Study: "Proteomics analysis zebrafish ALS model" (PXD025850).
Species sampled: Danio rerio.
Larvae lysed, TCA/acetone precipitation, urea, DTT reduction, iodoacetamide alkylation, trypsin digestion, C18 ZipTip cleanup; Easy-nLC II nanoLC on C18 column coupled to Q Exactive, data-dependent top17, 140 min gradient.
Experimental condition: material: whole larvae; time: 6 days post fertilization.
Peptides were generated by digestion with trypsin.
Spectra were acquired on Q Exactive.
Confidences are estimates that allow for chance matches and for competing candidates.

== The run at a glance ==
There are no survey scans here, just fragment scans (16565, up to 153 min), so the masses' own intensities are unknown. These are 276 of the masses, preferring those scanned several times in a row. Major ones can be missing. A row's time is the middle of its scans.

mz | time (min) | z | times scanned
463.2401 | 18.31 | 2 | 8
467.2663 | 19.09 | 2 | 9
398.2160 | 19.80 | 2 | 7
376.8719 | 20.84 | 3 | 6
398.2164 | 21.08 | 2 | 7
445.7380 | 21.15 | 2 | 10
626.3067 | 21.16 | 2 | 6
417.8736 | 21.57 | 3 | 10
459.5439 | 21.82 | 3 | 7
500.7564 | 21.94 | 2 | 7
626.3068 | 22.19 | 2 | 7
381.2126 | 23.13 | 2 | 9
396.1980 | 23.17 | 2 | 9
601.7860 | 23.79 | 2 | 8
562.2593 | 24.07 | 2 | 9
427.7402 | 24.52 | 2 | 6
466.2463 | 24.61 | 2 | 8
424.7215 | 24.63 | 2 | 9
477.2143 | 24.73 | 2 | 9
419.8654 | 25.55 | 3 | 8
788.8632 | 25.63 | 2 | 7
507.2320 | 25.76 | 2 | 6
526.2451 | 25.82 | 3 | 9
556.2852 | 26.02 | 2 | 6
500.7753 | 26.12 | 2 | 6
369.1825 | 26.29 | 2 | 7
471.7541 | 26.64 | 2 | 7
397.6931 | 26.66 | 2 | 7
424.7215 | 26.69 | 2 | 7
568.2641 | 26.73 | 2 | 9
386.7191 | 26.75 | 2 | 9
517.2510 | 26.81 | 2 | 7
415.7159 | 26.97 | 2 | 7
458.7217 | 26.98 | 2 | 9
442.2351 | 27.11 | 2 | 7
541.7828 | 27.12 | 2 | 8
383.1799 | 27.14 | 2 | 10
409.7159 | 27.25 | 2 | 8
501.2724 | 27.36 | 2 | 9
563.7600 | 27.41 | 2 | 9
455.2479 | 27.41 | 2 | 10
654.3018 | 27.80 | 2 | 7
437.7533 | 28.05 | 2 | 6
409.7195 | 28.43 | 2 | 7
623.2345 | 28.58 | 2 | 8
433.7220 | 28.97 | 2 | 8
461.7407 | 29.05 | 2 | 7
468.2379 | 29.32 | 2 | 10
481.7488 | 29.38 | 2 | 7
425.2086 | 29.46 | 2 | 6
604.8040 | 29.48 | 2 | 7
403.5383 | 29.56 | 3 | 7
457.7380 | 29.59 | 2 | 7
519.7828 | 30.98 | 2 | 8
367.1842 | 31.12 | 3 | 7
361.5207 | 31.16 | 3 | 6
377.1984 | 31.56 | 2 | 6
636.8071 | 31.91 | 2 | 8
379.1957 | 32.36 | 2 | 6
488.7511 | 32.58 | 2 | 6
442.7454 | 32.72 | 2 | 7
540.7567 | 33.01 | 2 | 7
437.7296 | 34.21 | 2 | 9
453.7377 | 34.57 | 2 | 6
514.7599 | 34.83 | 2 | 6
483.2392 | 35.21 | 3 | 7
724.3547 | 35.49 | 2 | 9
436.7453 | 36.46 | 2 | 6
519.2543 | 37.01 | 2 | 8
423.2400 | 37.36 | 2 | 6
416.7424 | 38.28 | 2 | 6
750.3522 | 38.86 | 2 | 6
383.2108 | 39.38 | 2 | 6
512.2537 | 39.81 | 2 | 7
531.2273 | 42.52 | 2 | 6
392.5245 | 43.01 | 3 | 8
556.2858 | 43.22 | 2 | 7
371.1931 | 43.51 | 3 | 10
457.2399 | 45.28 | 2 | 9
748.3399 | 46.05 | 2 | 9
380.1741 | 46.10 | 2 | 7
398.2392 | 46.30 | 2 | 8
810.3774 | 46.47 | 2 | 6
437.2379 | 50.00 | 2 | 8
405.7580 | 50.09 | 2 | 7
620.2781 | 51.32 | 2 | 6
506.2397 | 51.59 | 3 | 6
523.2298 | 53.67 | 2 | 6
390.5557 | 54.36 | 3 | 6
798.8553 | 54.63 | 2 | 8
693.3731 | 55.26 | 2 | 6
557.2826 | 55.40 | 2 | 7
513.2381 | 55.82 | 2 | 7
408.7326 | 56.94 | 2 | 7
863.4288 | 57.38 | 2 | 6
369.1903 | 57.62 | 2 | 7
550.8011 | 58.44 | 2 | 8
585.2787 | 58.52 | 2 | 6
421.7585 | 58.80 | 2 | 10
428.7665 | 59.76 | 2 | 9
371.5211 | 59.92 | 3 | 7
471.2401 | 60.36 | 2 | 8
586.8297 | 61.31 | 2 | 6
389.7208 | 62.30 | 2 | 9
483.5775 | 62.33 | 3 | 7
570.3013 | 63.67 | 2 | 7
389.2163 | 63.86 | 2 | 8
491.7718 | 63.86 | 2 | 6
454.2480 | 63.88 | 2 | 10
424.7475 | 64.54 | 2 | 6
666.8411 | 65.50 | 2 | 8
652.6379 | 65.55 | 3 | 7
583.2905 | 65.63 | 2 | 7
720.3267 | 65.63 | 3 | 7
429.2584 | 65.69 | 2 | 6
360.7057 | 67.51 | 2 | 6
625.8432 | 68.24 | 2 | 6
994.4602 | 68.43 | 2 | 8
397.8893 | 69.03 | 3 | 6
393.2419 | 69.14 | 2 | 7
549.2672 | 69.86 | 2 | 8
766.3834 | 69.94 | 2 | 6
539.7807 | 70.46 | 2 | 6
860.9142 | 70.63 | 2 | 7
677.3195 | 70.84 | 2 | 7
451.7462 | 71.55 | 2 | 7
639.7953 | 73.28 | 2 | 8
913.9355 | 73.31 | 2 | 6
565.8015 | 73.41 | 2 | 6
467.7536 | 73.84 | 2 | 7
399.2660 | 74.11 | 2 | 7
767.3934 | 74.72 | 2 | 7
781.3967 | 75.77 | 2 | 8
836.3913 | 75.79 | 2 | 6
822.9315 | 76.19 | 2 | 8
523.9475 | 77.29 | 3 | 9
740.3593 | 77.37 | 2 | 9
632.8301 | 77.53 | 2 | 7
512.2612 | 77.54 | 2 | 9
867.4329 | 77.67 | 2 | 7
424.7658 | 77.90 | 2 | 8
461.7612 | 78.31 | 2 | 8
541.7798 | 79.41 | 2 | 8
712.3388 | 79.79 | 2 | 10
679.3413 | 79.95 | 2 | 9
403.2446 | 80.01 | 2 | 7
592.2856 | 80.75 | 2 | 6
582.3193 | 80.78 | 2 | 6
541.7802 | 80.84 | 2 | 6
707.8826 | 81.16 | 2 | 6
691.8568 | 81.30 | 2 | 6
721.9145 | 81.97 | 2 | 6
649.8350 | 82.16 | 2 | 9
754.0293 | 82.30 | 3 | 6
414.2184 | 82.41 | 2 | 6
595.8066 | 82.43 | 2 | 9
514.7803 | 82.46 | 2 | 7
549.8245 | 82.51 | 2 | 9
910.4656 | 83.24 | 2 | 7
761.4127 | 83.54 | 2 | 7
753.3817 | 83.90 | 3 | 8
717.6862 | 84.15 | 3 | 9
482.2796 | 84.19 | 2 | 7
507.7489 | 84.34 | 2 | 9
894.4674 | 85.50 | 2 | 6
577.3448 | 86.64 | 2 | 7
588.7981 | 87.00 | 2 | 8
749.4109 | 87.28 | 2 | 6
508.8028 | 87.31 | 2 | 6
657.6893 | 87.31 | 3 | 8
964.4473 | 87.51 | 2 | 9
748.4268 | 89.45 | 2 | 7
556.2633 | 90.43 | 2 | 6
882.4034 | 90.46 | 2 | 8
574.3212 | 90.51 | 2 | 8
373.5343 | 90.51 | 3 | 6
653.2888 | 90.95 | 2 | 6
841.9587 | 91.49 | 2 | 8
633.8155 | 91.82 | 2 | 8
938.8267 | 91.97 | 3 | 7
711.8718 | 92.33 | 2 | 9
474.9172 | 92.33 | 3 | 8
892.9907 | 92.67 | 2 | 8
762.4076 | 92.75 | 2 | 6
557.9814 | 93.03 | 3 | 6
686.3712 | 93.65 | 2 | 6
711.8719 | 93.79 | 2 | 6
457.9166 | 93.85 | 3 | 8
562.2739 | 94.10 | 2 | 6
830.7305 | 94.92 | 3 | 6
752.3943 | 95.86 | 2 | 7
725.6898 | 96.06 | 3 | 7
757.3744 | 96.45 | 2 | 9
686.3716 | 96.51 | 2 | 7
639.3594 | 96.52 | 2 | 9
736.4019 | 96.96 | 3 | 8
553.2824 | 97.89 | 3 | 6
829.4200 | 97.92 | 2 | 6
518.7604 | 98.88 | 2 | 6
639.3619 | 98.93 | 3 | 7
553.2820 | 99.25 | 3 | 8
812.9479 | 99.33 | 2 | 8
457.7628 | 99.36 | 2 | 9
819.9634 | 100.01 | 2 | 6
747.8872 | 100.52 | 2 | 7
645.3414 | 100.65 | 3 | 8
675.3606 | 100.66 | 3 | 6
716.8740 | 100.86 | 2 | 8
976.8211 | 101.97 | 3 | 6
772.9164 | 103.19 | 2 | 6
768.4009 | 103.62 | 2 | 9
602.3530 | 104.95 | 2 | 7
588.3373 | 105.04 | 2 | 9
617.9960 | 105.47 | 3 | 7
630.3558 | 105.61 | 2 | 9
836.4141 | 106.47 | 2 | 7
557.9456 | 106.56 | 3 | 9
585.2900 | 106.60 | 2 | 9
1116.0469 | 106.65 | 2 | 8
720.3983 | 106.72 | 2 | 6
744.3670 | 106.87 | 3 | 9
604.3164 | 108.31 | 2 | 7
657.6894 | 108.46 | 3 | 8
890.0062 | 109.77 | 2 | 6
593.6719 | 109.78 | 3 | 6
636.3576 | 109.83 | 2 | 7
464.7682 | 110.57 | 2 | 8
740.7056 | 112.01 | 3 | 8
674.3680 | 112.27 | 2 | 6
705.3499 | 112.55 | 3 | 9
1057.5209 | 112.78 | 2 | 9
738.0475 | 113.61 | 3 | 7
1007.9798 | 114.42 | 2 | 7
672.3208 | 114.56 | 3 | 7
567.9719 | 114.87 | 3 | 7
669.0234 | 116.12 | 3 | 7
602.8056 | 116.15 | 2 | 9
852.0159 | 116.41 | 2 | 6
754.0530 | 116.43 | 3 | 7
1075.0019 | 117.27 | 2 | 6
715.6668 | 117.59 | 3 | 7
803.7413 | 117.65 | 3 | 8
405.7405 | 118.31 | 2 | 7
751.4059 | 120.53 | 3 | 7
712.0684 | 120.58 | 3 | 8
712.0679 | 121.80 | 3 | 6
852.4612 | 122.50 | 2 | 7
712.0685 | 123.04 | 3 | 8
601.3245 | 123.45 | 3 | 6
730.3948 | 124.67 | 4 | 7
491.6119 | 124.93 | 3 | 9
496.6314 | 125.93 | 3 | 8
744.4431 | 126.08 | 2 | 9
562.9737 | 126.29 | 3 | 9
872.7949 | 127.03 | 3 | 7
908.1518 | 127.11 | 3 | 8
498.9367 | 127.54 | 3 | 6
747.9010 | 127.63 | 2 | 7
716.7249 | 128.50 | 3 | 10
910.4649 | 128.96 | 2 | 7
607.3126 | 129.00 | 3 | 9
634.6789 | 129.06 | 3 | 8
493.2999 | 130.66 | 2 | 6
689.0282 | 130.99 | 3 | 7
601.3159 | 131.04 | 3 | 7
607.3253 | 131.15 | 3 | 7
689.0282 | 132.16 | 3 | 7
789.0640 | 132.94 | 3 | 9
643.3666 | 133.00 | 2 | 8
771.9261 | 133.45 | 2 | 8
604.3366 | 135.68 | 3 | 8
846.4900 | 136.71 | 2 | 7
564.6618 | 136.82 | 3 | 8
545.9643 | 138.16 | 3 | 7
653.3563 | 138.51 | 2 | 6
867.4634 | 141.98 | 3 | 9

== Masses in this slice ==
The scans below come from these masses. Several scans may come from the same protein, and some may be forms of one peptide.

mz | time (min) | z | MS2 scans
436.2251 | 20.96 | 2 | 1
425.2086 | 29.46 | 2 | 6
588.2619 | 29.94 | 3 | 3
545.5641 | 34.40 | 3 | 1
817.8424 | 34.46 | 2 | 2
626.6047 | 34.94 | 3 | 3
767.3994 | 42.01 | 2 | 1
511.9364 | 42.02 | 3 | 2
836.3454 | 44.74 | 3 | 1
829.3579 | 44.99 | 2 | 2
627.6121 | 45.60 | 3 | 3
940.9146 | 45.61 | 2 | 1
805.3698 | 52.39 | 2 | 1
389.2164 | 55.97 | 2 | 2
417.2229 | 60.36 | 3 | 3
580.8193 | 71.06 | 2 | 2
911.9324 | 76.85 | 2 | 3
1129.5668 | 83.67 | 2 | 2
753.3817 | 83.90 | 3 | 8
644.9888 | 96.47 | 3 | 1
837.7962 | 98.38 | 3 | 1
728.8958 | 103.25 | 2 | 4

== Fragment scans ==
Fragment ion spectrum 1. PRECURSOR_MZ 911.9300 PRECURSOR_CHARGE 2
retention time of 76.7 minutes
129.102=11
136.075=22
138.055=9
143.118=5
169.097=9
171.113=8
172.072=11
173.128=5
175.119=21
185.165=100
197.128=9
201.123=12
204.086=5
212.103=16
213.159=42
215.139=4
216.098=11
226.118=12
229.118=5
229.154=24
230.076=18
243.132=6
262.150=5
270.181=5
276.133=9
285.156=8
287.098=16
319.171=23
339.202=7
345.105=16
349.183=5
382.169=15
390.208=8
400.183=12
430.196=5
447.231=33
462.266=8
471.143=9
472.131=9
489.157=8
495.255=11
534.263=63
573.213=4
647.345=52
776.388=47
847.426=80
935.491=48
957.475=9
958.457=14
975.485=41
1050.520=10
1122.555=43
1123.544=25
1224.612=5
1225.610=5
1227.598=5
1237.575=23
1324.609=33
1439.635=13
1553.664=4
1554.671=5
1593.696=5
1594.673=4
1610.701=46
Putative IDs:
1. VIGNDSDFQAELSGAGSR | 99%
Peak labels:
- int. IG-CO, 143.118
- int. IG, 171.113
- int. GN, 172.072
- int. LS-CO, 173.128
- y1, 175.119
- a2, 185.165
- int. LS, 201.123
- b2, 213.159
- int. EL-CO, 215.139
- int. SGA, 216.098
- int. ND, 230.076
- int. EL, 243.132
- y2, 262.150
- b3, 270.181
- int. FQ, 276.133
- int. IGN, 285.156
- int. GND, 287.098
- y3, 319.171
- y4, 390.208
- int. IGND, 400.183
- y5, 447.231
- y6, 534.263
- y7, 647.345
- y8, 776.388
- y9, 847.426
- y10-H2O, 957.475
- y10-NH3, 958.457
- y10, 975.485
- y11, 1122.555
- y12, 1237.575
- y13, 1324.609
- y14, 1439.635
- y16, 1610.701

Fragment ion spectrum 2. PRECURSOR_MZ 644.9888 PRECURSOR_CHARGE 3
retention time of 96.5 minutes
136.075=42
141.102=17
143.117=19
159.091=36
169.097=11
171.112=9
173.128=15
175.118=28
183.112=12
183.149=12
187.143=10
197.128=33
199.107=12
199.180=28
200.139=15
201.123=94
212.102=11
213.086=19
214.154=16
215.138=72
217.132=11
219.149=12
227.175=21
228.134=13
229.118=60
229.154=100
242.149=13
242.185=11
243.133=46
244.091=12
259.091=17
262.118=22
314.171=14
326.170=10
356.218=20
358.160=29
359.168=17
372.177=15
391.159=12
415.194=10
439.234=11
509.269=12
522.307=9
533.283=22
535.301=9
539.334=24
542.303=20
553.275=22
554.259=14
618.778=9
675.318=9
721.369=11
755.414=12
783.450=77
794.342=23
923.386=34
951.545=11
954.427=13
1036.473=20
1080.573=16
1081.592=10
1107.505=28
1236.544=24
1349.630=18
Putative IDs:
1. VEEIILEAIESC[Carbamidomethyl]KEDR | 99%
Peak labels:
- y1, 175.118
- a2, 201.123
- b2, 229.118
- int. LEA, 314.171
- int. EII, 356.218
- b3, 358.160
- int. EEI, 372.177
- y9²⁺, 554.259
- y10²⁺, 618.778
- y11²⁺, 675.318
- y6, 794.342
- y7, 923.386
- y8, 1036.473
- y9, 1107.505
- y10, 1236.544
- y11, 1349.630

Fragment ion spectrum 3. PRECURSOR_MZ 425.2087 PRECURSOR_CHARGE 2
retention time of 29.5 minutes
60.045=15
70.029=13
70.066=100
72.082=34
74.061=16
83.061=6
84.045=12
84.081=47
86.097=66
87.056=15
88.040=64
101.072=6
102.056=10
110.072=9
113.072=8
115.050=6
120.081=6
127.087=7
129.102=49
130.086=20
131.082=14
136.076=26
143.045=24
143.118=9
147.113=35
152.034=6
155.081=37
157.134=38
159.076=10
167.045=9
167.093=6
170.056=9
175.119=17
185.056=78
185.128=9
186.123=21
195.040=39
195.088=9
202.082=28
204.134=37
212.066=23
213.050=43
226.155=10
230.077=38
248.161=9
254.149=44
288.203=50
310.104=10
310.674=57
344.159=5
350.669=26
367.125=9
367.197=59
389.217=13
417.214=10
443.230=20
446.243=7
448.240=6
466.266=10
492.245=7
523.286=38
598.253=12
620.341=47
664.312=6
Putative IDs:
1. DNPGVYGK | 99%
Peak labels:
- P immonium, 70.066
- V immonium, 72.082
- K-NH3 immonium, 84.081
- N immonium, 87.056
- a1, 88.040
- int. PG-CO, 127.087
- y1-H2O, 129.102
- y1-NH3, 130.086
- Y immonium, 136.076
- y1, 147.113
- int. PG, 155.081
- y2-H2O, 186.123
- a2, 202.082
- y2, 204.134
- b2-H2O, 212.066
- b2-NH3, 213.050
- b2, 230.077
- int. PGV, 254.149
- b3-NH3, 310.104
- y6²⁺, 310.674
- b4-NH3, 367.125
- y3, 367.197
- int. PGVY, 417.214
- y4, 466.266
- y5, 523.286
- y6, 620.341

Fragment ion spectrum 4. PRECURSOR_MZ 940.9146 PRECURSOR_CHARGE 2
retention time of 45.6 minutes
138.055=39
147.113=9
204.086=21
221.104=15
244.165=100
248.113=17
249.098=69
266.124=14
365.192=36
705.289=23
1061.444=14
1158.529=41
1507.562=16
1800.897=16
Putative IDs:
1. QHVENDPGSNEDSDIPK | 90%
Peak labels:
- y1, 147.113
- y2, 244.165
- b2-H2O, 248.113
- b2-NH3, 249.098
- b2, 266.124
- b3, 365.192
- b13²⁺, 705.289
- y11, 1158.529
- b14-NH3, 1507.562

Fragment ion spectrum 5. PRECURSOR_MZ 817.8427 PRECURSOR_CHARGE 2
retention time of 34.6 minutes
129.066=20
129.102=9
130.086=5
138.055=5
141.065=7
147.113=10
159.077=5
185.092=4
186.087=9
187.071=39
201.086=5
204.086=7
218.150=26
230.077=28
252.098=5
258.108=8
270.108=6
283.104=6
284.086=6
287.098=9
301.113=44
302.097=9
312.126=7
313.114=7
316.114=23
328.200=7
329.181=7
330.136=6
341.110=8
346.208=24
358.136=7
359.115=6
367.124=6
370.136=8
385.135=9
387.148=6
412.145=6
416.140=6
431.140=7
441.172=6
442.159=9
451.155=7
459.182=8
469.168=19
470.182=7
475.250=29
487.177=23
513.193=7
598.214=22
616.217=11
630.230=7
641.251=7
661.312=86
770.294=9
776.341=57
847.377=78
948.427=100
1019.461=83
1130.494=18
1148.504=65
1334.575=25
Putative IDs:
1. AGGDGEEATADGEEQAK | 99%
Peak labels:
- b2, 129.066
- y1-H2O, 129.102
- y1-NH3, 130.086
- y1, 147.113
- int. GE-CO, 159.077
- b3, 186.087
- int. GE, 187.071
- int. EA, 201.086
- y2, 218.150
- int. GGD, 230.077
- int. EQ, 258.108
- b4-H2O, 283.104
- int. DGE-H2O, 284.086
- int. GGDG, 287.098
- b4, 301.113
- int. DGE, 302.097
- int. GEE, 316.114
- y3-H2O, 328.200
- y3-NH3, 329.181
- y3, 346.208
- b5, 358.136
- int. EEQ, 387.148
- int. DGEE, 431.140
- a6, 459.182
- b6-H2O, 469.168
- y4, 475.250
- b6, 487.177
- b7-H2O, 598.214
- b7, 616.217
- y6, 661.312
- b9-H2O, 770.294
- y7, 776.341
- y8, 847.377
- y9, 948.427
- y10, 1019.461
- y11-H2O, 1130.494
- y11, 1148.504
- y13, 1334.575

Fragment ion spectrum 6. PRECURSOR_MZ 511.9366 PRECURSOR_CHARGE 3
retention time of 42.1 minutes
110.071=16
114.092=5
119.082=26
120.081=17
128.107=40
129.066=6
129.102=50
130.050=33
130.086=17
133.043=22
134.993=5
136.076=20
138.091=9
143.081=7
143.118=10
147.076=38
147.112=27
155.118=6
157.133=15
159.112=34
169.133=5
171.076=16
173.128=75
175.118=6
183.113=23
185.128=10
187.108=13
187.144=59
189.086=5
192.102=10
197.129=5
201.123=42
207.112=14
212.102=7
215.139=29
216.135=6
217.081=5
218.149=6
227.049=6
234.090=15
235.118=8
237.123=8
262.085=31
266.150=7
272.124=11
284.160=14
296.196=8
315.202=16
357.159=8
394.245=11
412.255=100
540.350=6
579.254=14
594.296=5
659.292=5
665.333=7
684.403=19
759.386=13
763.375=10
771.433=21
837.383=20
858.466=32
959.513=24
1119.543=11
Putative IDs:
1. VTLTC[Carbamidomethyl]TSSGSKPPAK | 99%
Peak labels:
- y1-H2O, 129.102
- y1-NH3, 130.086
- C(cam) immonium, 133.043
- y1, 147.112
- a2, 173.128
- b2-H2O, 183.113
- b2, 201.123
- y2, 218.149
- int. PPA, 266.150
- b3-H2O, 296.196
- y3, 315.202
- y4-H2O, 394.245
- y4, 412.255
- y5, 540.350
- y7, 684.403
- y8, 771.433
- y9, 858.466
- y10, 959.513
- y11, 1119.543

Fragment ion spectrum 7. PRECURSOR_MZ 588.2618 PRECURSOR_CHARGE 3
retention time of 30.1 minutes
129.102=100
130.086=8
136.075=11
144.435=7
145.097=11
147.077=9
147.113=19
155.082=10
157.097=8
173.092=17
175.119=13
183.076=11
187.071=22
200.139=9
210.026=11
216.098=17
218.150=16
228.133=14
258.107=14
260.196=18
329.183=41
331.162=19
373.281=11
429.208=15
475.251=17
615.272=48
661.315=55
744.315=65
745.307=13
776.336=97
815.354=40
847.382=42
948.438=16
Relative to scan 5, the neutral mass is about 128.09 Da heavier. Shared peaks include that scan's y1, y2, y4, y6, y7 and y8. Shifted by that mass: that scan's b4 to 429.208 (b5 here), b6 to 615.272 (b7 here), b7 to 744.315 (b8 here).
Putative IDs:
1. KAGGDGEEATADGEEQAK | 99%
Peak labels:
- y1-H2O, 129.102
- y1-NH3, 130.086
- int. AT-CO, 145.097
- y1, 147.113
- int. AT-H2O, 155.082
- int. AT, 173.092
- int. GE, 187.071
- b2, 200.139
- y2, 218.150
- int. EQ, 258.107
- y3-NH3, 329.183
- y6²⁺, 331.162
- b5, 429.208
- y4, 475.251
- b7, 615.272
- y6, 661.315
- b8, 744.315
- y7, 776.336
- b9, 815.354
- y8, 847.382

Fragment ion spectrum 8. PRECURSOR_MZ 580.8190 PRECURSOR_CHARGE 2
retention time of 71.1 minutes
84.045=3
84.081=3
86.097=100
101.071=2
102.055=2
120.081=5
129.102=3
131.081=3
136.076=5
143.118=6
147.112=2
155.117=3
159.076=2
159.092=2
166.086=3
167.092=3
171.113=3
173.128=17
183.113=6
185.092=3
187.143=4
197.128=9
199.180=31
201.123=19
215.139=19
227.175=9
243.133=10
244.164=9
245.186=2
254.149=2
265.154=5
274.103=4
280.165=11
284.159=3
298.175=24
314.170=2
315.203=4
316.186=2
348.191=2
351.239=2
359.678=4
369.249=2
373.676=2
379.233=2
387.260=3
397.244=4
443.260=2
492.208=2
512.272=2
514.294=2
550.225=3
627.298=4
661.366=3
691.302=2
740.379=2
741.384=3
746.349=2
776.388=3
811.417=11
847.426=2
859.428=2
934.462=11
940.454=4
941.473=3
Putative IDs:
1. LLSADFAQAPK | 99%
Peak labels:
- Q-NH3 immonium, 84.045
- K-NH3 immonium, 84.081
- L/I immonium, 86.097
- Q immonium, 101.071
- F immonium, 120.081
- y1-H2O, 129.102
- int. SA-CO, 131.081
- y1, 147.112
- int. SA, 159.076
- int. LS-CO, 173.128
- int. LS-H2O, 183.113
- a2, 199.180
- int. LS, 201.123
- b2, 227.175
- y2, 244.164
- int. SAD, 274.103
- y3-NH3, 298.175
- y3, 315.203
- y4, 443.260
- y5, 514.294
- y6, 661.366
- y7, 776.388
- y8, 847.426
- y9, 934.462

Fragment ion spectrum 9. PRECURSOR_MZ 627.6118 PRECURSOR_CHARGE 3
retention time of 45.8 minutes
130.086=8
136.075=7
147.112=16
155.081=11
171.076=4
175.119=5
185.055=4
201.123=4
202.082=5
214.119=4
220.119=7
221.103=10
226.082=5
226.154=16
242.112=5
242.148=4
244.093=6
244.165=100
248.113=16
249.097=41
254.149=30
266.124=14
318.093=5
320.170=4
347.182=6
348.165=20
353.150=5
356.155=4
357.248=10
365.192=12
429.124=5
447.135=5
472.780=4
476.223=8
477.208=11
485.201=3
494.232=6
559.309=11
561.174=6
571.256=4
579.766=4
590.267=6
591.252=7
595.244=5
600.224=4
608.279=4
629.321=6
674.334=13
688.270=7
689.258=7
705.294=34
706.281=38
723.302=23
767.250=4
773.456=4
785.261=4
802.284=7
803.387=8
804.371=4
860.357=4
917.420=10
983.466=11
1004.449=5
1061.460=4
Same neutral mass as scan 4, at another charge and at about the same time. The peaks in common include that scan's b2, b3, y1 and y2.
Putative IDs:
1. QHVENDPGSNEDSDIPK | 99%
Peak labels:
- y1-NH3, 130.086
- y1, 147.112
- int. PG, 155.081
- int. SN, 202.082
- int. EN-H2O, 226.082
- y2-H2O, 226.154
- int. PGS, 242.112
- int. EN, 244.093
- y2, 244.165
- b2-H2O, 248.113
- b2-NH3, 249.097
- b2, 266.124
- int. DSD, 318.093
- b3-H2O, 347.182
- b3-NH3, 348.165
- b6-H2O²⁺, 353.150
- int. PGSN, 356.155
- y3, 357.248
- b3, 365.192
- int. EDSD, 447.135
- b4-H2O, 476.223
- b4-NH3, 477.208
- int. PGSNE, 485.201
- b4, 494.232
- y5, 559.309
- y11-NH3²⁺, 571.256
- y11²⁺, 579.766
- b5-H2O, 590.267
- b5-NH3, 591.252
- b11-H2O²⁺, 595.244
- int. PGSNED, 600.224
- b5, 608.279
- y6, 674.334
- b6-NH3, 706.281
- b6, 723.302
- b8-NH3, 860.357
- y8, 917.420
- y9, 1004.449
- y10, 1061.460

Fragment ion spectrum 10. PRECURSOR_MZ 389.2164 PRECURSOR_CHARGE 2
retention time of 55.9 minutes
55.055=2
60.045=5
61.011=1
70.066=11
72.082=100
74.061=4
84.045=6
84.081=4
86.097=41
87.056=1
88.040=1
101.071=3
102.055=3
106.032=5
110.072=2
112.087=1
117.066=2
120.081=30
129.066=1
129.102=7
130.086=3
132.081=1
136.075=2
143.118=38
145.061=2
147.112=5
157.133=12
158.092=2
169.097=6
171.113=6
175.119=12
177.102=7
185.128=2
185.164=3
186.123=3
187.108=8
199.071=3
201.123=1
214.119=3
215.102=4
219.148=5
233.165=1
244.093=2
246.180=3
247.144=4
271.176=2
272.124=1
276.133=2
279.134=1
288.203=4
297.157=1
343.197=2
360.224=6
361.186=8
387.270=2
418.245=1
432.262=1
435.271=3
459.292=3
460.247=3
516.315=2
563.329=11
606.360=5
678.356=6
Putative IDs:
1. VDGAFLR | 98%
Peak labels:
- V immonium, 72.082
- L/I immonium, 86.097
- D immonium, 88.040
- int. GA-CO, 101.071
- R-NH3 immonium, 112.087
- F immonium, 120.081
- int. GA, 129.066
- y1-NH3, 158.092
- y1, 175.119
- a2, 187.108
- b2, 215.102
- int. DGA, 244.093
- y2-NH3, 271.176
- b3, 272.124
- int. GAF, 276.133
- y2, 288.203
- y3-NH3, 418.245
- y3, 435.271
- y5, 563.329
- y6, 678.356

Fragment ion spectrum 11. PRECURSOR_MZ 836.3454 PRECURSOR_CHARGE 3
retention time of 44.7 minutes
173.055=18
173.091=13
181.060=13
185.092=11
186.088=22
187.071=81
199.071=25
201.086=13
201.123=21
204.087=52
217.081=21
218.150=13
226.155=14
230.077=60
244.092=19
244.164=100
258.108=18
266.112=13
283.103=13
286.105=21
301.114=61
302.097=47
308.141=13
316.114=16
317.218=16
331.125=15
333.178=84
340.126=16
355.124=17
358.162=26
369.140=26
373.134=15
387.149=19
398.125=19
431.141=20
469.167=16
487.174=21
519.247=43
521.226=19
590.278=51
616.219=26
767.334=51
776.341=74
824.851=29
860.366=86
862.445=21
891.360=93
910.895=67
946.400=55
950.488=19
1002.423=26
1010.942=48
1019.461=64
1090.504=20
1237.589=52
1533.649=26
Relative to scan 5, this peptide measures about 872.34 Da heavier. Recurring here: scan 5's b3, b4, b6 and b7. Moved by the same mass: scan 5's y1 to 1019.461 (y10 here), y2 to 1090.504 (y11 here), y6 to 1533.649 (y15 here).
Putative IDs:
1. AGGDGEEATADGEEQAKDGEAGEGEK | 99%
Peak labels:
- int. GD, 173.055
- int. AT, 173.091
- b3, 186.088
- int. GE, 187.071
- int. EA, 201.086
- int. GGD, 230.077
- int. ADG, 244.092
- int. EQ, 258.108
- b4-H2O, 283.103
- b4, 301.114
- int. DGE, 302.097
- int. GEE, 316.114
- y3, 333.178
- b5-H2O, 340.126
- int. EEQ-H2O, 369.140
- int. ADGE, 373.134
- int. EEQ, 387.149
- int. DGEE, 431.141
- b6-H2O, 469.167
- b6, 487.174
- y5, 519.247
- y6, 590.278
- b7, 616.219
- y15²⁺, 767.334
- y8, 776.341
- y16²⁺, 824.851
- y17²⁺, 860.366
- y9, 891.360
- y18²⁺, 910.895
- y19²⁺, 946.400
- y10-NH3, 1002.423
- y20²⁺, 1010.942
- y10, 1019.461
- y11, 1090.504
- y15, 1533.649

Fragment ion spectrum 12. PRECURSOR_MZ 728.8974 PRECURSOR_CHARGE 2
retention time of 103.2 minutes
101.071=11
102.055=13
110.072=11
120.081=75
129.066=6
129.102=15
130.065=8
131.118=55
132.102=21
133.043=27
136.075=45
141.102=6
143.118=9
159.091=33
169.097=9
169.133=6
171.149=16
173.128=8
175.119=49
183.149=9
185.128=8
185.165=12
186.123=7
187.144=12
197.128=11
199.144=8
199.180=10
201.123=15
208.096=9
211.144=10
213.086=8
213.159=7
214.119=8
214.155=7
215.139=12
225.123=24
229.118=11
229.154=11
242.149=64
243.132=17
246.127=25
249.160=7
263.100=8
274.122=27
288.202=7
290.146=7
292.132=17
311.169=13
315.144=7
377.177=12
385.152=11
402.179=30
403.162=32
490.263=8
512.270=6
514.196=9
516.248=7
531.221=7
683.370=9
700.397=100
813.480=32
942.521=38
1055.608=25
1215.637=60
Putative IDs:
1. LQC[Carbamidomethyl]LEIPILSDR | 99%
Peak labels:
- Q immonium, 101.071
- E immonium, 102.055
- C(cam) immonium, 133.043
- y1, 175.119
- a2, 214.155
- b2-NH3, 225.123
- b2, 242.149
- y2, 290.146
- y3, 377.177
- b3-NH3, 385.152
- b3, 402.179
- int. C[Carbamidomethyl]LE, 403.162
- y4, 490.263
- int. C[Carbamidomethyl]LEI, 516.248
- int. QC[Carbamidomethyl]LE, 531.221
- y6-NH3, 683.370
- y6, 700.397
- y7, 813.480
- y8, 942.521
- y9, 1055.608
- y10, 1215.637

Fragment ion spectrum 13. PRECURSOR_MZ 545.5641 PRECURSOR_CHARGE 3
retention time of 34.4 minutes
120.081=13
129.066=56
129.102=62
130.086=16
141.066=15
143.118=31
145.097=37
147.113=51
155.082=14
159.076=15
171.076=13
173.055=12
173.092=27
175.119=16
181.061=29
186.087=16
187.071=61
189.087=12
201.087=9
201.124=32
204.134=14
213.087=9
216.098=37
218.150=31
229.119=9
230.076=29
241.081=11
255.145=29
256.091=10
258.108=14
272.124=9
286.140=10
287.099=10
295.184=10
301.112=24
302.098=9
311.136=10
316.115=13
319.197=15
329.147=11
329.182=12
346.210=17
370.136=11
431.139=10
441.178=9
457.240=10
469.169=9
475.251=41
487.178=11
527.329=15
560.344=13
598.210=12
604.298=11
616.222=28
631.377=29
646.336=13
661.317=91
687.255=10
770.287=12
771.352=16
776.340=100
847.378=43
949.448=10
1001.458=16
Same neutral mass as scan 5, in a different charge state and at about the same time. The peaks in common include scan 5's b7, y1, y2, y3, y4, y6, y7 and y8.
Putative IDs:
1. AGGDGEEATADGEEQAK | 99%
Peak labels:
- b2, 129.066
- y1-H2O, 129.102
- y1-NH3, 130.086
- int. AT-CO, 145.097
- y1, 147.113
- int. AT-H2O, 155.082
- int. GE-CO, 159.076
- int. GD, 173.055
- int. AT, 173.092
- b3, 186.087
- int. GE, 187.071
- int. EA, 201.087
- y2-NH3, 201.124
- y2, 218.150
- int. GGD, 230.076
- int. EQ, 258.108
- int. GGDG, 287.099
- b4, 301.112
- int. DGE, 302.098
- int. EQA-H2O, 311.136
- int. GEE, 316.115
- int. EQA, 329.147
- y3-NH3, 329.182
- y3, 346.210
- int. DGEE, 431.139
- y4-H2O, 457.240
- b6-H2O, 469.169
- y4, 475.251
- b6, 487.178
- b7-H2O, 598.210
- y5, 604.298
- b7, 616.222
- y6, 661.317
- b8, 687.255
- b9-H2O, 770.287
- y7, 776.340
- y8, 847.378
- y10-H2O, 1001.458

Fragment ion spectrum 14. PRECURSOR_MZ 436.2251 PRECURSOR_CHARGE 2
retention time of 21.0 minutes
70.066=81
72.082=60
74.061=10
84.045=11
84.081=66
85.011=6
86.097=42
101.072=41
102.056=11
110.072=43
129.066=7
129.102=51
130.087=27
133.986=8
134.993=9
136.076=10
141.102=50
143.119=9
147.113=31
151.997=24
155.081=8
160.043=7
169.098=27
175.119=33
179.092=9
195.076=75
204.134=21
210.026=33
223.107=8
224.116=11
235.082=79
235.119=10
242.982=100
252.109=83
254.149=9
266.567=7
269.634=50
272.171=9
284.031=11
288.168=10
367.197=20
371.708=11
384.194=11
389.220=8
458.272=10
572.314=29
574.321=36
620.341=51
Putative IDs:
1. NHPGVYGK | 95%
Peak labels:
- P immonium, 70.066
- V immonium, 72.082
- K-NH3 immonium, 84.081
- H immonium, 110.072
- y1-H2O, 129.102
- y1-NH3, 130.087
- Y immonium, 136.076
- y1, 147.113
- y2, 204.134
- a2, 224.116
- b2-NH3, 235.082
- b2, 252.109
- int. PGV, 254.149
- y3, 367.197
- y6, 620.341

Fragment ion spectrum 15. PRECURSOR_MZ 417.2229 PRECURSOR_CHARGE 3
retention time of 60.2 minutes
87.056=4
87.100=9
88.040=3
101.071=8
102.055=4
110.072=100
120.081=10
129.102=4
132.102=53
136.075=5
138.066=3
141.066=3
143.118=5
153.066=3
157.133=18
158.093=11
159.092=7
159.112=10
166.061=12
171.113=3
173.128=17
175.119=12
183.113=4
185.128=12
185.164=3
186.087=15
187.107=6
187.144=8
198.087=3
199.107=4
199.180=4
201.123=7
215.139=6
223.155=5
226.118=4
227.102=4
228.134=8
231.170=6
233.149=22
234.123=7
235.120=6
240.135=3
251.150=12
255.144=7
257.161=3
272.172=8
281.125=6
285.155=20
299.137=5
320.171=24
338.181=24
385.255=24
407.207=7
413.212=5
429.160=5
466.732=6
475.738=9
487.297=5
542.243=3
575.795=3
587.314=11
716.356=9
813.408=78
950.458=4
Putative IDs:
1. VSIHPESDLPR | 99%
Peak labels:
- D immonium, 88.040
- E immonium, 102.055
- H immonium, 110.072
- y1-NH3, 158.093
- a2, 159.112
- int. SI-CO, 173.128
- y1, 175.119
- int. SI-H2O, 183.113
- b2, 187.107
- int. PE-CO, 199.107
- int. SI, 201.123
- int. IH-CO, 223.155
- int. PE, 227.102
- int. HP, 235.120
- int. IH, 251.150
- y2-NH3, 255.144
- y2, 272.172
- y5-H2O²⁺, 285.155
- int. SIH-H2O, 320.171
- int. SIH, 338.181
- y3, 385.255
- y7²⁺, 407.207
- int. PESD, 429.160
- y8-H2O²⁺, 466.732
- y8²⁺, 475.738
- int. PESDL, 542.243
- y10²⁺, 575.795
- y5, 587.314
- y6, 716.356
- y7, 813.408

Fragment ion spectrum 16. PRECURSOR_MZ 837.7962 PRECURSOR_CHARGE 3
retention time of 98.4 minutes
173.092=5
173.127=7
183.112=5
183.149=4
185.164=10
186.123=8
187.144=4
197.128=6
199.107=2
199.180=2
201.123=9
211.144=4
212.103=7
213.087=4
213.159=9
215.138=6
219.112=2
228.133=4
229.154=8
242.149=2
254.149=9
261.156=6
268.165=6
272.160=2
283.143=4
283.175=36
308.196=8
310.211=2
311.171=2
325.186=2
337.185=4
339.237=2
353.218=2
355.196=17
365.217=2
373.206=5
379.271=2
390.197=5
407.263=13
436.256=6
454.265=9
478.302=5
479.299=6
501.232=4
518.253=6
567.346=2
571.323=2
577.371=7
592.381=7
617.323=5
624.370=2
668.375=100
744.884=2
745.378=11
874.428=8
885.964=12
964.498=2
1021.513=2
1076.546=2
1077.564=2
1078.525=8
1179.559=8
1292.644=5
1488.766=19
Putative IDs:
1. ATVTVLGVPGKPVITGFEGAVQEGGK | 99%
Peak labels:
- b2, 173.092
- y2-H2O, 186.123
- int. GAV, 228.133
- b3-H2O, 254.149
- y3, 261.156
- b3, 272.160
- int. PGK, 283.175
- int. PVI, 310.211
- int. GVPG, 311.171
- b4-H2O, 355.196
- b4, 373.206
- y4, 390.197
- b5-H2O, 454.265
- int. PGKPV, 479.299
- y5-NH3, 501.232
- y5, 518.253
- b6-H2O, 567.346
- int. PGKPVI, 592.381
- y6, 617.323
- b7-H2O, 624.370
- y15²⁺, 744.884
- y8, 745.378
- y9, 874.428
- y18²⁺, 885.964
- y11, 1078.525
- y12, 1179.559
- y13, 1292.644
- y15, 1488.766

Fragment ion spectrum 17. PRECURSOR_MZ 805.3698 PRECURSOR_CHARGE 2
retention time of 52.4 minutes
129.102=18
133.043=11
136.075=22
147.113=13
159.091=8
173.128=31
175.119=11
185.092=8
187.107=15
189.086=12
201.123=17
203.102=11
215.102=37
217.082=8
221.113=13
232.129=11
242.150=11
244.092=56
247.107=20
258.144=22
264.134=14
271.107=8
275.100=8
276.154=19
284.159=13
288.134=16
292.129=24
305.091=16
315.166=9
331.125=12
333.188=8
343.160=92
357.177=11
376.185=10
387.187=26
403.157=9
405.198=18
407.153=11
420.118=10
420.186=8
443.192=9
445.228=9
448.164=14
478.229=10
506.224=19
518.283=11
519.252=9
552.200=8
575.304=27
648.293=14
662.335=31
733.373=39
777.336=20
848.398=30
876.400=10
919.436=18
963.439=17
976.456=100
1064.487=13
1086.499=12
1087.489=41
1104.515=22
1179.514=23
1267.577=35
Putative IDs:
1. VDQYQGADASGLEEK | 99%
Peak labels:
- y1-H2O, 129.102
- Y immonium, 136.075
- y1, 147.113
- a2, 187.107
- b2, 215.102
- int. DQ, 244.092
- y2-H2O, 258.144
- int. QY-CO, 264.134
- y2, 276.154
- int. QY, 292.129
- a3, 315.166
- int. DASG, 331.125
- b3, 343.160
- y3-H2O, 387.187
- y3, 405.198
- int. DQY, 407.153
- int. QYQ, 420.186
- a4, 478.229
- b4, 506.224
- y4, 518.283
- y5, 575.304
- y6, 662.335
- y7, 733.373
- y8, 848.398
- y9, 919.436
- y10, 976.456
- y11-H2O, 1086.499
- y11-NH3, 1087.489
- y11, 1104.515
- y12, 1267.577

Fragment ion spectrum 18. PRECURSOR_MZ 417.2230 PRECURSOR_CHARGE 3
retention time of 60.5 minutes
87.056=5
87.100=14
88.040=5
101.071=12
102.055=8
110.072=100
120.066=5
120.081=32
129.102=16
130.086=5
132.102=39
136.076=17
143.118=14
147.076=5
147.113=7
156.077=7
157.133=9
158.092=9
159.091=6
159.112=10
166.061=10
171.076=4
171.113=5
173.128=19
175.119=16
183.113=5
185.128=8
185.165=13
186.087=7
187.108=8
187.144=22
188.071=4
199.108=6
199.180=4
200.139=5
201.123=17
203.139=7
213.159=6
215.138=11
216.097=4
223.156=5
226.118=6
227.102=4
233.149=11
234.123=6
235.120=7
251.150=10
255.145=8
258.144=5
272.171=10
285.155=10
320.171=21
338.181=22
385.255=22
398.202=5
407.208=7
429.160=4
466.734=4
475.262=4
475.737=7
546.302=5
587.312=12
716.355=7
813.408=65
Same precursor as scan 15 and at about the same time. The peaks in common include scan 15's y1, y2, y3, y5, y6, y7, y7²⁺ and y8²⁺.
Putative IDs:
1. VSIHPESDLPR | 99%
Peak labels:
- D immonium, 88.040
- E immonium, 102.055
- H immonium, 110.072
- y1-NH3, 158.092
- a2, 159.112
- y1, 175.119
- b2, 187.108
- y2-NH3, 255.145
- y2, 272.171
- y5-H2O²⁺, 285.155
- int. SIH-H2O, 320.171
- int. SIH, 338.181
- y3, 385.255
- y7-H2O²⁺, 398.202
- y7²⁺, 407.208
- int. PESD, 429.160
- y8-H2O²⁺, 466.734
- y8²⁺, 475.737
- y5, 587.312
- y6, 716.355
- y7, 813.408

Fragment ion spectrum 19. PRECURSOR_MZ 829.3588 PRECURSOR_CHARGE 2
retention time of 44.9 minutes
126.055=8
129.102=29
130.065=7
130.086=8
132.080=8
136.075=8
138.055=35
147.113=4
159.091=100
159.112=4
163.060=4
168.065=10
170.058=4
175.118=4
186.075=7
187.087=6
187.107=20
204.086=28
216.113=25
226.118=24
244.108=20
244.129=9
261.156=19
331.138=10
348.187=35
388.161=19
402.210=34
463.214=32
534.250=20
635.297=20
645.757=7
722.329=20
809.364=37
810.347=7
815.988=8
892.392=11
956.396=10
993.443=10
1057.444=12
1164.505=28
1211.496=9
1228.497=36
Putative IDs:
1. VSGWGNTM[Oxidation]SSTADSNK | 99%
Peak labels:
- y1-H2O, 129.102
- y1-NH3, 130.086
- y1, 147.113
- W immonium, 159.091
- a2, 159.112
- b2, 187.107
- int. GW-CO, 216.113
- b3-H2O, 226.118
- int. GW, 244.108
- b3, 244.129
- y2, 261.156
- int. SGW, 331.138
- y3, 348.187
- int. SGWG, 388.161
- y4, 463.214
- y5, 534.250
- y6, 635.297
- y7, 722.329
- y8, 809.364
- y9, 956.396
- y10-CH4SO, 993.443
- y10, 1057.444
- y12-CH4SO, 1164.505
- y12-NH3, 1211.496
- y12, 1228.497

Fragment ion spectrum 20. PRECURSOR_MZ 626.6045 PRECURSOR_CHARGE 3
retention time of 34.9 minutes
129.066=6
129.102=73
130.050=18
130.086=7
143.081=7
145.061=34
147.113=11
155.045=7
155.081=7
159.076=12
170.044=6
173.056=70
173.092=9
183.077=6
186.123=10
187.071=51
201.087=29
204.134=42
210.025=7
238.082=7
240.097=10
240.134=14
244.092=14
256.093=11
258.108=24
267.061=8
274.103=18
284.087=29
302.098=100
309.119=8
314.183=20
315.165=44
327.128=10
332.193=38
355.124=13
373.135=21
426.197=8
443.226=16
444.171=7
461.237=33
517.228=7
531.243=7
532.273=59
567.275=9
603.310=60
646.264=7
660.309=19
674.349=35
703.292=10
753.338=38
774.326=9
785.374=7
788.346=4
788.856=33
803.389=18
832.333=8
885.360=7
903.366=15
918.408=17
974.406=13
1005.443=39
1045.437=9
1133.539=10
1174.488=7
Putative IDs:
1. DGEAGEGEKSDEAAAEQGK | 99%
Peak labels:
- int. AG, 129.066
- y1-H2O, 129.102
- y1-NH3, 130.086
- int. AA, 143.081
- a2, 145.061
- y1, 147.113
- b2-H2O, 155.045
- int. GE-CO, 159.076
- b2, 173.056
- int. EA-CO, 173.092
- int. EA-H2O, 183.077
- y2-H2O, 186.123
- int. GE, 187.071
- int. EA, 201.087
- y2, 204.134
- int. EQ-H2O, 240.097
- int. GEG, 244.092
- int. EQ, 258.108
- a3, 274.103
- b3-H2O, 284.087
- b3, 302.098
- y3-H2O, 314.183
- y3-NH3, 315.165
- y3, 332.193
- b4-H2O, 355.124
- b4, 373.135
- y4-H2O, 443.226
- y4, 461.237
- y5, 532.273
- y11²⁺, 567.275
- y6, 603.310
- y13²⁺, 660.309
- y7, 674.349
- y15²⁺, 753.338
- y8-H2O, 785.374
- y16²⁺, 788.856
- y8, 803.389
- y9, 918.408
- y10, 1005.443
- y11, 1133.539

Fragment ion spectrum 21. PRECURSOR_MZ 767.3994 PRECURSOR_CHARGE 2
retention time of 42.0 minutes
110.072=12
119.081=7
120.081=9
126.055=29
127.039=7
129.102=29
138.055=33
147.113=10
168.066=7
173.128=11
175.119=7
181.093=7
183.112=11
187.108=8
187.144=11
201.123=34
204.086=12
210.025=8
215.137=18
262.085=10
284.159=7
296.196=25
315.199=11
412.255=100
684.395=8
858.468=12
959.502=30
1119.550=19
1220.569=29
Same neutral mass as scan 6, at another charge and at about the same time. The peaks in common include that scan's b2, y1, y3, y4, y7, y9, y10 and y11.
Putative IDs:
1. VTLTC[Carbamidomethyl]TSSGSKPPAK | 99%
Peak labels:
- y1-H2O, 129.102
- y1, 147.113
- a2, 173.128
- b2-H2O, 183.112
- int. TL-CO, 187.144
- b2, 201.123
- int. TL, 215.137
- int. TC[Carbamidomethyl], 262.085
- b3-H2O, 296.196
- y3, 315.199
- y4, 412.255
- y7, 684.395
- y9, 858.468
- y10, 959.502
- y11, 1119.550

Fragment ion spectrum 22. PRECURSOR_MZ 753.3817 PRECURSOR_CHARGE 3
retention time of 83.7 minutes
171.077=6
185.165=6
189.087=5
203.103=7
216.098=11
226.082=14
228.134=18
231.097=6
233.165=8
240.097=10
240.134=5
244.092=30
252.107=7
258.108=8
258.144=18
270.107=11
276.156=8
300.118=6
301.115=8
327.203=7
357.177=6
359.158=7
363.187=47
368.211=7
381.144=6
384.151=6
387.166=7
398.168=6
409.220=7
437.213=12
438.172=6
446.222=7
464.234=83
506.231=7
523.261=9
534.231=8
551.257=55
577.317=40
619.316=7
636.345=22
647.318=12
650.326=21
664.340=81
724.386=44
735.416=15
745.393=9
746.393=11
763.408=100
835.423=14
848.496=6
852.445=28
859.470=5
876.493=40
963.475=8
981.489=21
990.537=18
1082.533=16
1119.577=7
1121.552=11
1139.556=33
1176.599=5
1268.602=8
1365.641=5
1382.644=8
Putative IDs:
1. LGEHNIVINEGTEQFITSEK | 99%
Peak labels:
- int. TS-H2O, 171.077
- int. TS, 189.087
- int. TE-CO, 203.103
- int. NE-CO, 216.098
- int. NE-H2O, 226.082
- int. NI, 228.134
- int. TE, 231.097
- int. EQ-H2O, 240.097
- int. NE, 244.092
- int. HN, 252.107
- int. EQ, 258.108
- y2-H2O, 258.144
- y2, 276.156
- int. NEG, 301.115
- int. NIV, 327.203
- int. INE, 357.177
- int. TEQ, 359.158
- y3, 363.187
- a4, 409.220
- b4, 437.213
- int. GEHN, 438.172
- y4-H2O, 446.222
- y4, 464.234
- a5, 523.261
- b5-NH3, 534.231
- b5, 551.257
- y5, 577.317
- a6, 636.345
- b6-NH3, 647.318
- b6, 664.340
- y6, 724.386
- a7, 735.416
- b7-H2O, 745.393
- b7, 763.408
- y7-NH3, 835.423
- a8, 848.496
- y7, 852.445
- b8-NH3, 859.470
- b8, 876.493
- y8-H2O, 963.475
- y8, 981.489
- b9, 990.537
- y9, 1082.533
- b10, 1119.577
- y10-H2O, 1121.552
- y10, 1139.556
- b11, 1176.599
- y11, 1268.602
- y12, 1382.644

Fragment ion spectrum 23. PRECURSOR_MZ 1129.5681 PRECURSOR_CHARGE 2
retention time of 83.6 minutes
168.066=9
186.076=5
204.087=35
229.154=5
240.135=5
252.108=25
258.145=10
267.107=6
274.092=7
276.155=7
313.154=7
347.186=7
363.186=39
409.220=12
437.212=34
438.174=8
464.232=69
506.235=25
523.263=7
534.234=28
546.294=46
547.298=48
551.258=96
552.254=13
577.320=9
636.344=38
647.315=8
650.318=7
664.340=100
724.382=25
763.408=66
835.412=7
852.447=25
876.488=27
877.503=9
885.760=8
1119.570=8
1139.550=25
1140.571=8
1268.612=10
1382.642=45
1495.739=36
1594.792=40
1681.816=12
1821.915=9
The same neutral mass as scan 22, at another charge and at about the same time. Shared peaks include scan 22's y3, y4, y5, y6, y7, y10, y11 and y12.
Putative IDs:
1. LGEHNIVINEGTEQFITSEK | 99%
Peak labels:
- int. HN, 252.108
- y2-H2O, 258.145
- int. EH, 267.107
- y2, 276.155
- y3, 363.186
- a4, 409.220
- b4, 437.212
- int. GEHN, 438.174
- y4, 464.232
- a5, 523.263
- b5-NH3, 534.234
- b5, 551.258
- y5, 577.320
- a6, 636.344
- b6-NH3, 647.315
- b6, 664.340
- y6, 724.382
- b7, 763.408
- y7-NH3, 835.412
- y7, 852.447
- b8, 876.488
- b10, 1119.570
- y10, 1139.550
- y11, 1268.612
- y12, 1382.642
- y13, 1495.739
- y14, 1594.792
- b15, 1681.816
- y16, 1821.915

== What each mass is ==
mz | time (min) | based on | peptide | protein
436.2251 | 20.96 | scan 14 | NHPGVYGK | a variant or close relative of prss59.2
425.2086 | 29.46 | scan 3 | DNPGVYGK | prss59.2
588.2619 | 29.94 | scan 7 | KAGGDGEEATADGEEQAK | hp1bp3
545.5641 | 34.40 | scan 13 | AGGDGEEATADGEEQAK | hp1bp3
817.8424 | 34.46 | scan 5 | AGGDGEEATADGEEQAK | hp1bp3
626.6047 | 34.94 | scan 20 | DGEAGEGEKSDEAAAEQGK | hp1bp3
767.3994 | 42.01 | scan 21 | VTLTC[Carbamidomethyl]TSSGSKPPAK | cadm3
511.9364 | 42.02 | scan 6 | VTLTC[Carbamidomethyl]TSSGSKPPAK | cadm3
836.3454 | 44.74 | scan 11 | AGGDGEEATADGEEQAKDGEAGEGEK | hp1bp3
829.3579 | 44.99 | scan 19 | VSGWGNTM[Oxidation]SSTADSNK | prss59.2
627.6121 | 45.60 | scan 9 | QHVENDPGSNEDSDIPK | txnl1
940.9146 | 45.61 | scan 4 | QHVENDPGSNEDSDIPK | txnl1
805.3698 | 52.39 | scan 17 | VDQYQGADASGLEEK | txnl1
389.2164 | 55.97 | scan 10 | VDGAFLR | cadm3
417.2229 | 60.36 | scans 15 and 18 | VSIHPESDLPR | cadm3
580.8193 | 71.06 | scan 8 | LLSADFAQAPK | txnl1
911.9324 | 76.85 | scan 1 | VIGNDSDFQAELSGAGSR | txnl1
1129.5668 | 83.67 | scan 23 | LGEHNIVINEGTEQFITSEK | prss59.2
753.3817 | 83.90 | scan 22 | LGEHNIVINEGTEQFITSEK | prss59.2
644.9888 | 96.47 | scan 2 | VEEIILEAIESC[Carbamidomethyl]KEDR | hp1bp3
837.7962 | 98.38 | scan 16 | ATVTVLGVPGKPVITGFEGAVQEGGK | cadm3
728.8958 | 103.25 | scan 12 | LQC[Carbamidomethyl]LEIPILSDR | prss59.2

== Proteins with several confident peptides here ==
- Scans 1, 4, 8, 9 and 17: 4 peptides of Thioredoxin-like 1 (txnl1, F6NTA0). These scans cover residues 6-23, 88-102, 105-121 and 182-192 of its 289 residues.
- Scans 2, 5, 7, 11, 13 and 20: 5 peptides of Heterochromatin protein 1-binding protein 3 (hp1bp3, A0A8M1NV21). These scans cover residues 53-89 and 138-153 of its 549 residues.
- Scans 3, 12, 14, 19, 22 and 23: 5 peptides of Serine protease 59, tandem duplicate 2 isoform X1 (prss59.2, A0AC58HF42) or of its close relatives.
- Scans 6, 10, 15, 16, 18 and 21: 4 peptides of Cell adhesion molecule 3 isoform X1 (cadm3, A0AC58H5F7). These scans cover residues 136-176, 249-259 and 294-300 of its 536 residues.